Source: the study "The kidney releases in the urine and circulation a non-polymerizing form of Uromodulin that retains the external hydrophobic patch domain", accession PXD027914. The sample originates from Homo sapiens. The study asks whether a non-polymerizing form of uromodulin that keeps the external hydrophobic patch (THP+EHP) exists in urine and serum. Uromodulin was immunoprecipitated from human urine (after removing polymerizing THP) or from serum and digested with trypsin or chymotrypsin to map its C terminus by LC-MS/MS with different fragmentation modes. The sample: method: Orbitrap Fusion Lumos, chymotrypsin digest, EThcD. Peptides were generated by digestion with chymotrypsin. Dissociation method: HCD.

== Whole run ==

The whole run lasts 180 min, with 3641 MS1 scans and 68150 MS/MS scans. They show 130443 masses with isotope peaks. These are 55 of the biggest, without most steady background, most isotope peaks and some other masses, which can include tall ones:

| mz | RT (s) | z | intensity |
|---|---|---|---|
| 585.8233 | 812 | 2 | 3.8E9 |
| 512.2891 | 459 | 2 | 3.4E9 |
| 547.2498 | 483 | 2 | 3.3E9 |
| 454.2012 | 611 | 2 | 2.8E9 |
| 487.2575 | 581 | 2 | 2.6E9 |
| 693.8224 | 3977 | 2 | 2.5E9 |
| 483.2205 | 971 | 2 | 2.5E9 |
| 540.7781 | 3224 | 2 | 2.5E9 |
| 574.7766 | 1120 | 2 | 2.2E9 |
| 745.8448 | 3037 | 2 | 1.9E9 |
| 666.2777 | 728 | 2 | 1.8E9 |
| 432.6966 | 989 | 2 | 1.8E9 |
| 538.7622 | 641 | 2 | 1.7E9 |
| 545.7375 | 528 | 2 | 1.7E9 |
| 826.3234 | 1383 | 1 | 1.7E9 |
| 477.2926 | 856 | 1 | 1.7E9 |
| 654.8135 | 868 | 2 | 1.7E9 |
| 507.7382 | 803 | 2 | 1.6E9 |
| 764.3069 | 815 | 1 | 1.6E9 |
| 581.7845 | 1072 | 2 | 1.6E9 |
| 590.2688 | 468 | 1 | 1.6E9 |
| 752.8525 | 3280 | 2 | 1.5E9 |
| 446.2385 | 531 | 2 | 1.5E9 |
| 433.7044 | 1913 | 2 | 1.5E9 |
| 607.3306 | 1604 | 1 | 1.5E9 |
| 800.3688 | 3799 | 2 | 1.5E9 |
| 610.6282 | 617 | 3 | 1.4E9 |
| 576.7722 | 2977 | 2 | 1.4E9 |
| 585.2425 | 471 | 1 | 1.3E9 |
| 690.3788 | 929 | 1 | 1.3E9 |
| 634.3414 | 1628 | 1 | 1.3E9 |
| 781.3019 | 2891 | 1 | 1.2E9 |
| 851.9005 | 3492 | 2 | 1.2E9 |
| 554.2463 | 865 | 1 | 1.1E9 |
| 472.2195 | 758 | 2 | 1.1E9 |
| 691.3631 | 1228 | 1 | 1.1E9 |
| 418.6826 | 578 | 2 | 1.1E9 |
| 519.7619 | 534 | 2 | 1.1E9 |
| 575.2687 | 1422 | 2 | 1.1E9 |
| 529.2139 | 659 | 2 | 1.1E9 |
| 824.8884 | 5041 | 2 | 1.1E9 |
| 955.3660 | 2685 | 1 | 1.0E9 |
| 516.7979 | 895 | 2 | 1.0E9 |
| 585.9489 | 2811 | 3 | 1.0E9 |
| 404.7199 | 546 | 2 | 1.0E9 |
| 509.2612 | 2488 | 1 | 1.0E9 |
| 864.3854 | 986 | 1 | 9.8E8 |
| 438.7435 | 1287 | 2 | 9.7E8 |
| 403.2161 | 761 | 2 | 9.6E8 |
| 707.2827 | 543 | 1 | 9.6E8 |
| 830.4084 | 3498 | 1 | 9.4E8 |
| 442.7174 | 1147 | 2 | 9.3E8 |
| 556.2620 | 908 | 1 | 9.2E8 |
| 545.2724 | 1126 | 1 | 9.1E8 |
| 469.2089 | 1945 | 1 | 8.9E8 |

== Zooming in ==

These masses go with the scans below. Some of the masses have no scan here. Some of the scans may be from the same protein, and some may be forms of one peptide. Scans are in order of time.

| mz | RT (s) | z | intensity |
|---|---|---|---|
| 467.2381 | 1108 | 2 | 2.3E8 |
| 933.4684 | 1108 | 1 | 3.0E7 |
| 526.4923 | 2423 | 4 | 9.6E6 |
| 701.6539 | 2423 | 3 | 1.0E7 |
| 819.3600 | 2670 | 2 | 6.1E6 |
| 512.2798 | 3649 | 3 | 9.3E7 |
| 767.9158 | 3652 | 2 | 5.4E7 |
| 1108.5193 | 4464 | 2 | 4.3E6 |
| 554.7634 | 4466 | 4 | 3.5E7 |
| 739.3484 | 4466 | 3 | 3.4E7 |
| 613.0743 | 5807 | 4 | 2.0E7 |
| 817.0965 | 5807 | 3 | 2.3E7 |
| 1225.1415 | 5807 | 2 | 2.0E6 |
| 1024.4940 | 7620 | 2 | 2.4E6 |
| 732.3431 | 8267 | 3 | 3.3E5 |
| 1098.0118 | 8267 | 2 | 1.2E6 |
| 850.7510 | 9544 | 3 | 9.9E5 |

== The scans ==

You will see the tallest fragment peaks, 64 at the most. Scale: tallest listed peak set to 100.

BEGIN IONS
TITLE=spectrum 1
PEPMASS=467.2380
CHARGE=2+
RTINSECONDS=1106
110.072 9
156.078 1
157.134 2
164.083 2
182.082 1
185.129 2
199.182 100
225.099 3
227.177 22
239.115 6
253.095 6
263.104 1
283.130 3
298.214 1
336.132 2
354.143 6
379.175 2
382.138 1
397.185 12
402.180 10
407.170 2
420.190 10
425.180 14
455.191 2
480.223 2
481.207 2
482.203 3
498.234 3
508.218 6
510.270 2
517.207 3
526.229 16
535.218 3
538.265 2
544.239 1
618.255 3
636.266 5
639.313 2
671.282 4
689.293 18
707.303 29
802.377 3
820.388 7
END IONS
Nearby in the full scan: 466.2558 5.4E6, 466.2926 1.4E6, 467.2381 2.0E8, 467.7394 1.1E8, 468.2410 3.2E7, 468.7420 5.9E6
Ions assigned: 182.082: y1, 283.130: y2, 420.190: y3, 535.218: y4, 636.266: y5, 707.303: y6, 820.388: y7, 227.177: b2, 298.214: b3, 402.180: y3-H2O, 517.207: y4-H2O, 618.255: y5-H2O, 689.293: y6-H2O, 802.377: y7-H2O, 199.182: a2, 157.134: IA-CO internal, 185.129: IA internal, 225.099: DH-CO internal, 239.115: HT internal, 253.095: DH internal, 336.132: TDH-H2O internal, 354.143: TDH internal, 425.180: ATDH internal, 455.191: TDHT internal, 110.072: imm H
Suggested sequence: IIATDHTY, 99%
From: Collagen alpha-1(VI) chain (COL6A1, P12109)

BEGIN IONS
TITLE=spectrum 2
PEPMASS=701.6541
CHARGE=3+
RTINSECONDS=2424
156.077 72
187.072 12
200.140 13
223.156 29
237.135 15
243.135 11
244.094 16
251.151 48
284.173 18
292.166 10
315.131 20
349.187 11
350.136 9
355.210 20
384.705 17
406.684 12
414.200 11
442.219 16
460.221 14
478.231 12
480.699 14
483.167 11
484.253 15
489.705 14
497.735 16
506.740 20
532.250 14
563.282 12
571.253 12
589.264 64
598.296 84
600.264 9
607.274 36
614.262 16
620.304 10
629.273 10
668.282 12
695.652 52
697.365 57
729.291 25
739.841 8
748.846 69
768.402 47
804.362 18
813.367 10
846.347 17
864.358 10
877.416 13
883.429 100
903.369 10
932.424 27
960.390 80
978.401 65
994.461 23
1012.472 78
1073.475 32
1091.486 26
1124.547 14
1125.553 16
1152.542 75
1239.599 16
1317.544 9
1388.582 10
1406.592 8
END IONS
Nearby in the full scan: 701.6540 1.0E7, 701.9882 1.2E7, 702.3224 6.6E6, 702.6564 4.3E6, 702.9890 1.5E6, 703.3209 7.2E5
Ions assigned: 156.077: y1, 284.173: y2, 355.210: y3, 484.253: y4, 598.296: y5, 697.365: y6, 349.187: y6^2, 768.402: y7, 384.705: y7^2, 883.429: y8, 442.219: y8^2, 1012.472: y9, 506.740: y9^2, 1125.553: y10, 563.282: y10^2, 1239.599: y12, 620.304: y12^2, 748.846: y14^2, 813.367: y15^2, 877.416: y16^2, 187.072: b2, 350.136: b3, 478.231: b4, 607.274: b5, 864.358: b7, 978.401: b9, 489.705: b9^2, 1091.486: b10, 668.282: b12^2, 1406.592: b13, 994.461: y9-H2O, 497.735: y9-H2O^2, 739.841: y14-H2O^2, 804.362: y15-H2O^2, 460.221: b4-H2O, 589.264: b5-H2O, 846.347: b7-H2O, 903.369: b8-H2O, 960.390: b9-H2O, 480.699: b9-H2O^2, 1073.475: b10-H2O, 1317.544: b12-H2O, 1388.582: b13-H2O, 695.652: precursor-H2O^3, 200.140: AK internal, 243.135: LE internal, 244.094: NE internal, 292.166: YK internal, 315.131: NEA internal, 414.200: AVNE internal, 614.262: PC[Carbamidomethyl]GGLE internal
Suggested sequence: EGYKEPC[Carbamidomethyl]GGLEDAVNEAKH, 99%
From: Collagen alpha-1(VI) chain (COL6A1, P12109)

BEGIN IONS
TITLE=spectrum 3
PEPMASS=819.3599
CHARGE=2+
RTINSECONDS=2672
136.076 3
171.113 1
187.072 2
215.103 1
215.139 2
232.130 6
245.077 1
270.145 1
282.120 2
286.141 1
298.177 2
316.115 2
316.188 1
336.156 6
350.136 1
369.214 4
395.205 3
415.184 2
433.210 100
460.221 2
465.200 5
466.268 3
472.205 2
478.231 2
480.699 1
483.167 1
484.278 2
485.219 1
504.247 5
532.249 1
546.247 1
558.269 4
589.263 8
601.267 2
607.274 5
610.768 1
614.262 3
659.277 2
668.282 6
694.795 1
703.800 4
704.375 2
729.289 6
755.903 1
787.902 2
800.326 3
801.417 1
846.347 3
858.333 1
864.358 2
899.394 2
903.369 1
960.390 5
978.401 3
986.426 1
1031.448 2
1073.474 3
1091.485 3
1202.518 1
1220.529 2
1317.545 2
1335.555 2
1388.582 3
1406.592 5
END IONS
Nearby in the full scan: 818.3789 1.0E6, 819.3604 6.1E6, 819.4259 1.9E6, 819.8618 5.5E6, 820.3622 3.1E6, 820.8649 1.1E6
Against scan 2, this peptide measures about 465.24 Da lighter. The peaks in common include scan 2's b3, b4, b5, b7, b9, b10, b12^2 and b13. Shifted by that mass: that scan's y6 to 232.130 (y2 here).
Ions assigned: 232.130: y2, 1031.448: y10, 187.072: b2, 350.136: b3, 478.231: b4, 607.274: b5, 864.358: b7, 978.401: b9, 1091.485: b10, 546.247: b10^2, 1220.529: b11, 610.768: b11^2, 1335.555: b12, 668.282: b12^2, 1406.592: b13, 703.800: b13^2, 215.103: y2-NH3, 286.141: y3-NH3, 460.221: b4-H2O, 589.263: b5-H2O, 846.347: b7-H2O, 903.369: b8-H2O, 960.390: b9-H2O, 480.699: b9-H2O^2, 1073.474: b10-H2O, 1202.518: b11-H2O, 1317.545: b12-H2O, 659.277: b12-H2O^2, 1388.582: b13-H2O, 694.795: b13-H2O^2, 316.115: EDA internal, 415.184: GLED internal, 485.219: PC[Carbamidomethyl]GGL internal, 614.262: PC[Carbamidomethyl]GGLE internal, 136.076: imm Y
Suggested sequence: EGYKEPC[Carbamidomethyl]GGLEDAVN, 99%
From: Collagen alpha-1(VI) chain (COL6A1, P12109)

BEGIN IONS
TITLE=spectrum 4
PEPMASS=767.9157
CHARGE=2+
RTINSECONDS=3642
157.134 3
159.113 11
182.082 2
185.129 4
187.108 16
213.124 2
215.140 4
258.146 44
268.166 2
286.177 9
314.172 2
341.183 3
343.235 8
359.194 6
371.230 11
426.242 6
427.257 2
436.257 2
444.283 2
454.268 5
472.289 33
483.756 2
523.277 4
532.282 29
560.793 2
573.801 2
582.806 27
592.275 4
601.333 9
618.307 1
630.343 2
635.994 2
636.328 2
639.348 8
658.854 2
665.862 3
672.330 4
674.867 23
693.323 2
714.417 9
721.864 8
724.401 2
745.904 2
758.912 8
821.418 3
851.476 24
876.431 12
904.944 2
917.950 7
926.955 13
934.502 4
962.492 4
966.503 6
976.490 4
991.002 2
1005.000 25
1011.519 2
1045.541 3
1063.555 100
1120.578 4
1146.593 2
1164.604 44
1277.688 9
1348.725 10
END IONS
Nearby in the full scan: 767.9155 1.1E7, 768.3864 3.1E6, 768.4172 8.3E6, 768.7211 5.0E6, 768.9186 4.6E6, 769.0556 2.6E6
Ions assigned: 472.289: y4, 601.333: y5, 714.417: y6, 851.476: y7, 426.242: y7^2, 966.503: y8, 483.756: y8^2, 1164.604: y10, 582.806: y10^2, 1277.688: y11, 639.348: y11^2, 1348.725: y12, 674.867: y12^2, 724.401: y13^2, 187.108: b2, 258.146: b3, 371.230: b4, 821.418: b8, 934.502: b9, 1063.555: b10, 658.854: b12^2, 1146.593: y10-H2O, 573.801: y10-H2O^2, 630.343: y11-H2O^2, 665.862: y12-H2O^2, 454.268: b5-H2O, 1045.541: b10-H2O, 159.113: a2, 343.235: a4, 758.912: precursor-H2O^2, 157.134: AI-CO internal, 185.129: AI internal, 215.140: IT internal, 268.166: AIT-H2O internal, 286.177: AIT internal, 592.275: PDHLE internal
Suggested sequence: SVAITPDHLEPRLS, 99%
From: Collagen alpha-1(VI) chain (COL6A1, P12109)

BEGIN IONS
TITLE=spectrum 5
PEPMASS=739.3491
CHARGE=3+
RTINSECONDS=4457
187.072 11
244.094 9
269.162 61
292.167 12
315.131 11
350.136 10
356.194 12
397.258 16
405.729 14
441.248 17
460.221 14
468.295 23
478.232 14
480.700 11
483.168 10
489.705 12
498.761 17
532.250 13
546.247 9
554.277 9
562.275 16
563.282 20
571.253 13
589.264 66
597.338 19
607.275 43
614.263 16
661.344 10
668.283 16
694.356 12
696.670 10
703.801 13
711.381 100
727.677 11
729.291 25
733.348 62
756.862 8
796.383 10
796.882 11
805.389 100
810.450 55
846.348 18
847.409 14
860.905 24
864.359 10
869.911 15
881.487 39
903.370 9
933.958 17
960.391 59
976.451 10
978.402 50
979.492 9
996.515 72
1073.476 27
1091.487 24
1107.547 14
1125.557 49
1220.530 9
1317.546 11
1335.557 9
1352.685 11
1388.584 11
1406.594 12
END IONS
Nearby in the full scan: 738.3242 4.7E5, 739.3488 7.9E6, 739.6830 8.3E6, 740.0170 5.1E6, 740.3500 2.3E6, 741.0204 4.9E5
Relative to scan 2, this peptide measures about 113.09 Da heavier. The peaks in common include that scan's b4, b5, b7, b9, b9^2, b10, b12^2 and b13. Moved by the same mass: scan 2's y1 to 269.162 (y2 here), y2 to 397.258 (y3 here), y3 to 468.295 (y4 here), y4 to 597.338 (y5 here), y5 to 711.381 (y6 here).
Ions assigned: 269.162: y2, 397.258: y3, 468.295: y4, 597.338: y5, 711.381: y6, 356.194: y6^2, 810.450: y7, 405.729: y7^2, 881.487: y8, 441.248: y8^2, 996.515: y9, 498.761: y9^2, 1125.557: y10, 563.282: y10^2, 1352.685: y13, 756.862: y14^2, 805.389: y15^2, 869.911: y16^2, 933.958: y17^2, 187.072: b2, 350.136: b3, 478.232: b4, 607.275: b5, 864.359: b7, 978.402: b9, 489.705: b9^2, 1091.487: b10, 546.247: b10^2, 1220.530: b11, 1335.557: b12, 668.283: b12^2, 1406.594: b13, 703.801: b13^2, 694.356: y6-NH3, 979.492: y9-NH3, 1107.547: y10-H2O, 554.277: y10-H2O^2, 796.383: y15-H2O^2, 796.882: y15-NH3^2, 860.905: y16-H2O^2, 460.221: b4-H2O, 589.264: b5-H2O, 846.348: b7-H2O, 903.370: b8-H2O, 960.391: b9-H2O, 480.700: b9-H2O^2, 1073.476: b10-H2O, 1317.546: b12-H2O, 1388.584: b13-H2O, 733.348: precursor-H2O^3, 244.094: NE internal, 292.167: YK internal, 315.131: NEA internal, 614.263: PC[Carbamidomethyl]GGLE internal
Suggested sequence: EGYKEPC[Carbamidomethyl]GGLEDAVNEAKHL, 99%
From: Collagen alpha-1(VI) chain (COL6A1, P12109)

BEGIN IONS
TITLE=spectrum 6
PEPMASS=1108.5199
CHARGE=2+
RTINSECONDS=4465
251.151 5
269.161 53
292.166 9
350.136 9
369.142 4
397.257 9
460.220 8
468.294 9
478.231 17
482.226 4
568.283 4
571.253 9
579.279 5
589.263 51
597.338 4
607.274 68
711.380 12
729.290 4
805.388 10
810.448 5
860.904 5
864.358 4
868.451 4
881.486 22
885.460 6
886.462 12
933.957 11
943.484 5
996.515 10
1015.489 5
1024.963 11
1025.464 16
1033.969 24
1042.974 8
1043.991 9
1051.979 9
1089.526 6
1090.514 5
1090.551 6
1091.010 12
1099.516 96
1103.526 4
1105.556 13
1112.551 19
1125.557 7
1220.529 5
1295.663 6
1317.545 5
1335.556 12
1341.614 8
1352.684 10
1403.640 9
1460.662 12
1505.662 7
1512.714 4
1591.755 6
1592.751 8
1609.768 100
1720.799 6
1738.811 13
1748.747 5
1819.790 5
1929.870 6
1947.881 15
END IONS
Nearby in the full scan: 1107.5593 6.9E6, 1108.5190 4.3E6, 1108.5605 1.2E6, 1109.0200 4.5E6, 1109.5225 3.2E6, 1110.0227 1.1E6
The same neutral mass as scan 5, at another charge and at about the same time. The peaks in common include scan 5's y6, y7, y8, y9, y10, y13, y15^2 and y17^2.
Ions assigned: 269.161: y2, 397.257: y3, 468.294: y4, 597.338: y5, 711.380: y6, 810.448: y7, 881.486: y8, 996.515: y9, 1125.557: y10, 1295.663: y12, 1352.684: y13, 1512.714: y14, 1609.768: y15, 805.388: y15^2, 1738.811: y16, 933.957: y17^2, 1015.489: y18^2, 1043.991: y19^2, 350.136: b3, 478.231: b4, 607.274: b5, 864.358: b7, 1220.529: b11, 1335.556: b12, 1505.662: b14, 1748.747: b16, 1819.790: b17, 1947.881: b18, 1042.974: b19^2, 251.151: y2-H2O, 1591.755: y15-H2O, 1592.751: y15-NH3, 1720.799: y16-H2O, 860.904: y16-H2O^2, 460.220: b4-H2O, 589.263: b5-H2O, 1317.545: b12-H2O, 1929.870: b18-H2O, 1033.969: b19-H2O^2, 579.279: a5, 1099.516: precursor-H2O^2, 292.166: YK internal
Suggested sequence: EGYKEPC[Carbamidomethyl]GGLEDAVNEAKHL, 99%
From: Collagen alpha-1(VI) chain (COL6A1, P12109)

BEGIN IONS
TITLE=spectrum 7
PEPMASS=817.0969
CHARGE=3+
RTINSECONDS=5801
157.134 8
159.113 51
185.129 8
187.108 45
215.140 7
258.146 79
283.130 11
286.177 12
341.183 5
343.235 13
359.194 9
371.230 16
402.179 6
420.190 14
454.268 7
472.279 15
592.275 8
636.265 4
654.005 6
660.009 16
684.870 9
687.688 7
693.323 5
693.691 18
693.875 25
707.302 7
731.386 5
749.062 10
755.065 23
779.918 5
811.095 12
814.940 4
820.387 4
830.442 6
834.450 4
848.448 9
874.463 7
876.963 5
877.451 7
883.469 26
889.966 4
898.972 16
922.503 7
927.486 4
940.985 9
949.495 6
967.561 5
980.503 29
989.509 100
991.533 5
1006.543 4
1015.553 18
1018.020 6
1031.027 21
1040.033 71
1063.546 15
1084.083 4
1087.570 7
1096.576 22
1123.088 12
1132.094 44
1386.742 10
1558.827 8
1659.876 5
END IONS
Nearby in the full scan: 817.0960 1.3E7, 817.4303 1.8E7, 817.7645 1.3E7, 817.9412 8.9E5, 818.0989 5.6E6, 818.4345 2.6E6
Relative to scan 4, the neutral mass is about 914.45 Da heavier. The peaks in common include that scan's b2, b3, b4 and b10. Shifted by that mass, divided by the ion's charge: scan 4's y4 to 1386.742 (y12 here), y7^2 to 883.469 (y15^2 here), y8^2 to 940.985 (y16^2 here), y10^2 to 1040.033 (y18^2 here), y11^2 to 1096.576 (y19^2 here).
Ions assigned: 283.130: y2, 420.190: y3, 636.265: y5, 707.302: y6, 820.387: y7, 1386.742: y12, 693.875: y12^2, 814.940: y14^2, 883.469: y15^2, 940.985: y16^2, 989.509: y17^2, 1040.033: y18^2, 1096.576: y19^2, 731.386: y19^3, 1132.094: y20^2, 755.065: y20^3, 187.108: b2, 258.146: b3, 371.230: b4, 472.279: b5, 1063.546: b10, 1015.553: b19^2, 1084.083: b20^2, 402.179: y3-H2O, 684.870: y12-H2O^2, 874.463: y15-H2O^2, 980.503: y17-H2O^2, 1031.027: y18-H2O^2, 1087.570: y19-H2O^2, 1123.088: y20-H2O^2, 454.268: b5-H2O, 1006.543: b19-H2O^2, 159.113: a2, 343.235: a4, 811.095: precursor-H2O^3, 157.134: AI-CO internal, 185.129: AI internal, 215.140: IT internal, 286.177: AIT internal, 592.275: PDHLE internal
Suggested sequence: SVAITPDHLEPRLSIIATDHTY, 99%
From: Collagen alpha-1(VI) chain (COL6A1, P12109)

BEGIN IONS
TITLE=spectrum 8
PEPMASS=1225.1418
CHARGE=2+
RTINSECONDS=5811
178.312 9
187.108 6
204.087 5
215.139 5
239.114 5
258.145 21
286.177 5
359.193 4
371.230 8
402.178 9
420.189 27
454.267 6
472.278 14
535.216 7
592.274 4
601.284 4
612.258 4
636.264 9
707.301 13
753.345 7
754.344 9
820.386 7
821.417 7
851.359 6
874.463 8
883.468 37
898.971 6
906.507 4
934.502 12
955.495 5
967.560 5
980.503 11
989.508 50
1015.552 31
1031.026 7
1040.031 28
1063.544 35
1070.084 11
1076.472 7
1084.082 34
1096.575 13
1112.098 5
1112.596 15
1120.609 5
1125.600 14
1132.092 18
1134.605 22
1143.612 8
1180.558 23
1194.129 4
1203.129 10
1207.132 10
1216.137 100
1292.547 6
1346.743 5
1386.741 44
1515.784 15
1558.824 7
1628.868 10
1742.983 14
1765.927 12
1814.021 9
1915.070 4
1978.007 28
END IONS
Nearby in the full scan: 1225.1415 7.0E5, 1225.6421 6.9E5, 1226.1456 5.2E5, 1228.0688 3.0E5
The same neutral mass as scan 7, at another charge and at about the same time. Shared peaks include that scan's y6, y7, y12, y15^2, y17^2, y18^2, y19^2 and y20^2.
Ions assigned: 420.189: y3, 535.216: y4, 636.264: y5, 707.301: y6, 820.386: y7, 1386.741: y12, 1515.784: y13, 1628.868: y14, 1765.927: y15, 883.468: y15^2, 1978.007: y17, 989.508: y17^2, 1040.031: y18^2, 1096.575: y19^2, 1132.092: y20^2, 187.108: b2, 258.145: b3, 371.230: b4, 472.278: b5, 821.417: b8, 934.502: b9, 1063.544: b10, 1742.983: b16, 1814.021: b17, 1915.070: b18, 1015.552: b19^2, 1084.082: b20^2, 1134.605: b21^2, 402.178: y3-H2O, 874.463: y15-H2O^2, 980.503: y17-H2O^2, 1031.026: y18-H2O^2, 454.267: b5-H2O, 1125.600: b21-H2O^2, 906.507: a9, 1216.137: precursor-H2O^2, 215.139: IT internal, 239.114: HT internal, 286.177: AIT internal, 592.274: PDHLE internal
Suggested sequence: SVAITPDHLEPRLSIIATDHTY, 99%
From: Collagen alpha-1(VI) chain (COL6A1, P12109)

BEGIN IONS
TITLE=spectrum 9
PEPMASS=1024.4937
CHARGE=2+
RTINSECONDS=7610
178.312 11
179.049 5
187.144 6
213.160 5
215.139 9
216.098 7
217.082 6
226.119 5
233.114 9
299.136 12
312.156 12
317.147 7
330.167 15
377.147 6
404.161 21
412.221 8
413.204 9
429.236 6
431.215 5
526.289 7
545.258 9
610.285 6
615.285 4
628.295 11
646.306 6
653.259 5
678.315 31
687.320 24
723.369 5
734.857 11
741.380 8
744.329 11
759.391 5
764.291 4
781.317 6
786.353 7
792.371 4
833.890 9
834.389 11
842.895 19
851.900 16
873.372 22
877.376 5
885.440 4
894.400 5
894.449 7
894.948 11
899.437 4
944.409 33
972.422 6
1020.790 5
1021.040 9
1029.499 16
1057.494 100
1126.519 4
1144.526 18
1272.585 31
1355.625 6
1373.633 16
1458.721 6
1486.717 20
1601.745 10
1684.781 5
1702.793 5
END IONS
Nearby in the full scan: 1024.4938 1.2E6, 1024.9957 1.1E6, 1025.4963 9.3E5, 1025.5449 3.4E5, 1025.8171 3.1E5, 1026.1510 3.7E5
Ions assigned: 233.114: y2, 615.285: b6, 744.329: b7, 873.372: b8, 944.409: b9, 1057.494: b10, 1144.526: b11, 1272.585: b12, 1373.633: b13, 687.320: b13^2, 1486.717: b14, 1601.745: b15, 1702.793: b16, 851.900: b16^2, 429.236: y4-H2O, 1126.519: b11-H2O, 1355.625: b13-H2O, 678.315: b13-H2O^2, 734.857: b14-H2O^2, 792.371: b15-H2O^2, 1684.781: b16-H2O, 842.895: b16-H2O^2, 899.437: b17-H2O^2, 1029.499: a10, 1458.721: a14, 187.144: TI-CO internal, 213.160: IV internal, 215.139: TI internal, 216.098: QS internal, 217.082: DT internal, 299.136: SQT-H2O internal, 312.156: TID-H2O internal, 317.147: SQT internal, 330.167: TID internal, 431.215: TIDT internal
Suggested sequence: GQSRDAEEAISQTIDTIVD, 99%
From: Collagen alpha-1(VI) chain (COL6A1, P12109)

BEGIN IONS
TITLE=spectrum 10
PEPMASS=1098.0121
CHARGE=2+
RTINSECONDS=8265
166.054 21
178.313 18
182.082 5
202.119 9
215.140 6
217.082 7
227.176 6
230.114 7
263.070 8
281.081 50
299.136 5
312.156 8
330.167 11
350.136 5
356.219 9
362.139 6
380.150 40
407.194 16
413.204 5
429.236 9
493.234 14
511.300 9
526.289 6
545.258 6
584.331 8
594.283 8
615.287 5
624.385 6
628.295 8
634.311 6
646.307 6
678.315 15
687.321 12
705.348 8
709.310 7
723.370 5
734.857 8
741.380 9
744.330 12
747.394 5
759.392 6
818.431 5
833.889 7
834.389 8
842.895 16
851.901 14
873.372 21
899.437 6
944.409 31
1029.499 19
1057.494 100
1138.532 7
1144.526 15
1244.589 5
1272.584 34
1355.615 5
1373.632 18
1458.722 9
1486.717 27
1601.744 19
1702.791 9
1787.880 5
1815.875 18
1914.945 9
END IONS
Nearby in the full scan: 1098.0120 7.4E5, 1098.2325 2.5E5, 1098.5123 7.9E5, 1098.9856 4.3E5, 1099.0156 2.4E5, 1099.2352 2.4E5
Compared with scan 9, the neutral mass is about 147.04 Da heavier. Recurring here: scan 9's b11, b12, b13, b13^2, b14, b15, b16 and b16^2. Shifted by that mass: that scan's y2 to 380.150 (y3 here).
Ions assigned: 166.054: y1, 281.081: y2, 380.150: y3, 493.234: y4, 594.283: y5, 709.310: y6, 1138.532: y10, 615.287: b6, 744.330: b7, 873.372: b8, 944.409: b9, 1057.494: b10, 1144.526: b11, 1272.584: b12, 1373.632: b13, 687.321: b13^2, 1486.717: b14, 1601.744: b15, 1702.791: b16, 851.901: b16^2, 1815.875: b17, 1914.945: b18, 217.082: y2-CH4SO, 263.070: y2-H2O, 362.139: y3-H2O, 429.236: y4-CH4SO, 1355.615: b13-H2O, 678.315: b13-H2O^2, 734.857: b14-H2O^2, 842.895: b16-H2O^2, 899.437: b17-H2O^2, 1029.499: a10, 1244.589: a12, 1458.722: a14, 1787.880: a17, 202.119: QT-CO internal, 215.140: TI internal, 230.114: QT internal, 312.156: TID-H2O internal, 330.167: TID internal
Suggested sequence: GQSRDAEEAISQTIDTIVDM[Oxidation], 99%
From: Collagen alpha-1(VI) chain (COL6A1, P12109)

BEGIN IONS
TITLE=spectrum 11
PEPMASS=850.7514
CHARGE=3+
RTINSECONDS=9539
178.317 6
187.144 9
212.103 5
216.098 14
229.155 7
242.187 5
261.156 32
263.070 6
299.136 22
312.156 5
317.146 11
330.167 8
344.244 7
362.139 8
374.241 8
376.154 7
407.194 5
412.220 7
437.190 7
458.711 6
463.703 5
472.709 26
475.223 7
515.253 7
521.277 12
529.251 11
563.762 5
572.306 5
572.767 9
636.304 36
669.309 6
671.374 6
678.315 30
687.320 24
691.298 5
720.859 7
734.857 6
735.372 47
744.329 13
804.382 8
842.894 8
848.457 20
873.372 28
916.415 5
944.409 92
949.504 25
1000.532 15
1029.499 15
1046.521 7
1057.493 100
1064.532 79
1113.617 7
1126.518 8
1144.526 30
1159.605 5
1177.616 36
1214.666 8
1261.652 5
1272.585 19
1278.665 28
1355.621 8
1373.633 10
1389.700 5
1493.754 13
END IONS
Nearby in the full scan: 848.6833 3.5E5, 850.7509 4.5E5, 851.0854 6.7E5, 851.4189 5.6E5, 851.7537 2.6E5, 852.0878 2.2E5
Compared with scan 10, this peptide measures about 355.22 Da heavier. Recurring here: that scan's b7, b8, b9, b10, b11, b12, b13 and b13^2. Moved by the same mass: scan 10's y1 to 521.277 (y4 here), y2 to 636.304 (y5 here), y3 to 735.372 (y6 here), y4 to 848.457 (y7 here), y5 to 949.504 (y8 here).
Ions assigned: 261.156: y2, 374.241: y3, 521.277: y4, 636.304: y5, 735.372: y6, 848.457: y7, 949.504: y8, 1064.532: y9, 1177.616: y10, 1278.665: y11, 1493.754: y13, 744.329: b7, 873.372: b8, 437.190: b8^2, 944.409: b9, 472.709: b9^2, 1057.493: b10, 529.251: b10^2, 1144.526: b11, 572.767: b11^2, 1272.585: b12, 1373.633: b13, 687.320: b13^2, 572.306: y5-CH4SO, 671.374: y6-CH4SO, 1000.532: y9-CH4SO, 1046.521: y9-H2O, 1113.617: y10-CH4SO, 1159.605: y10-H2O, 1214.666: y11-CH4SO, 1389.700: y12-NH3, 463.703: b9-H2O^2, 1126.518: b11-H2O, 563.762: b11-H2O^2, 1355.621: b13-H2O, 678.315: b13-H2O^2, 734.857: b14-H2O^2, 842.894: b16-H2O^2, 916.415: a9, 1029.499: a10, 216.098: QS internal, 242.187: IK internal, 263.070: DM[Oxidation] internal, 299.136: SQT-H2O internal, 312.156: TID-H2O internal, 317.146: SQT internal, 330.167: TID internal, 362.139: VDM[Oxidation] internal, 376.154: DM[Oxidation]I internal, 475.223: IVDM[Oxidation] internal
Suggested sequence: GQSRDAEEAISQTIDTIVDM[Oxidation]IKN, 99%
From: Collagen alpha-1(VI) chain (COL6A1, P12109)

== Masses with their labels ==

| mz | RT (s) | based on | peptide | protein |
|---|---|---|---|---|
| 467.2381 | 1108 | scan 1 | IIATDHTY | COL6A1 |
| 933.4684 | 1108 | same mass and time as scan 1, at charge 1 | IIATDHTY | COL6A1 |
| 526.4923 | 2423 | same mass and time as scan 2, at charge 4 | EGYKEPC[Carbamidomethyl]GGLEDAVNEAKH | COL6A1 |
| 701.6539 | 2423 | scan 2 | EGYKEPC[Carbamidomethyl]GGLEDAVNEAKH | COL6A1 |
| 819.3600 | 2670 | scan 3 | EGYKEPC[Carbamidomethyl]GGLEDAVN | COL6A1 |
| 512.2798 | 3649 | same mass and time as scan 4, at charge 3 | SVAITPDHLEPRLS | COL6A1 |
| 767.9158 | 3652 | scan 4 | SVAITPDHLEPRLS | COL6A1 |
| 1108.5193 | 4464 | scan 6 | EGYKEPC[Carbamidomethyl]GGLEDAVNEAKHL | COL6A1 |
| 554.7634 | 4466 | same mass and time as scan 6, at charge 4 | EGYKEPC[Carbamidomethyl]GGLEDAVNEAKHL | COL6A1 |
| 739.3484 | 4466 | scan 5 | EGYKEPC[Carbamidomethyl]GGLEDAVNEAKHL | COL6A1 |
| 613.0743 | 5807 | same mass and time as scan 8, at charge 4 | SVAITPDHLEPRLSIIATDHTY | COL6A1 |
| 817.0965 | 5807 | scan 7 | SVAITPDHLEPRLSIIATDHTY | COL6A1 |
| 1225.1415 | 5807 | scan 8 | SVAITPDHLEPRLSIIATDHTY | COL6A1 |
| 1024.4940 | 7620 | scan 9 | GQSRDAEEAISQTIDTIVD | COL6A1 |
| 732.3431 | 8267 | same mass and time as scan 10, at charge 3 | GQSRDAEEAISQTIDTIVDM[Oxidation] | COL6A1 |
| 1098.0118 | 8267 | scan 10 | GQSRDAEEAISQTIDTIVDM[Oxidation] | COL6A1 |
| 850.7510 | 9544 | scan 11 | GQSRDAEEAISQTIDTIVDM[Oxidation]IKN | COL6A1 |

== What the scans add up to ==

- Scans 1, 2, 3, 4, 5, 6, 7, 8, 9, 10 and 11: 9 peptides of Collagen alpha-1(VI) chain (COL6A1, P12109). These scans cover residues 163-182, 188-209 and 219-241 of its 1028 residues.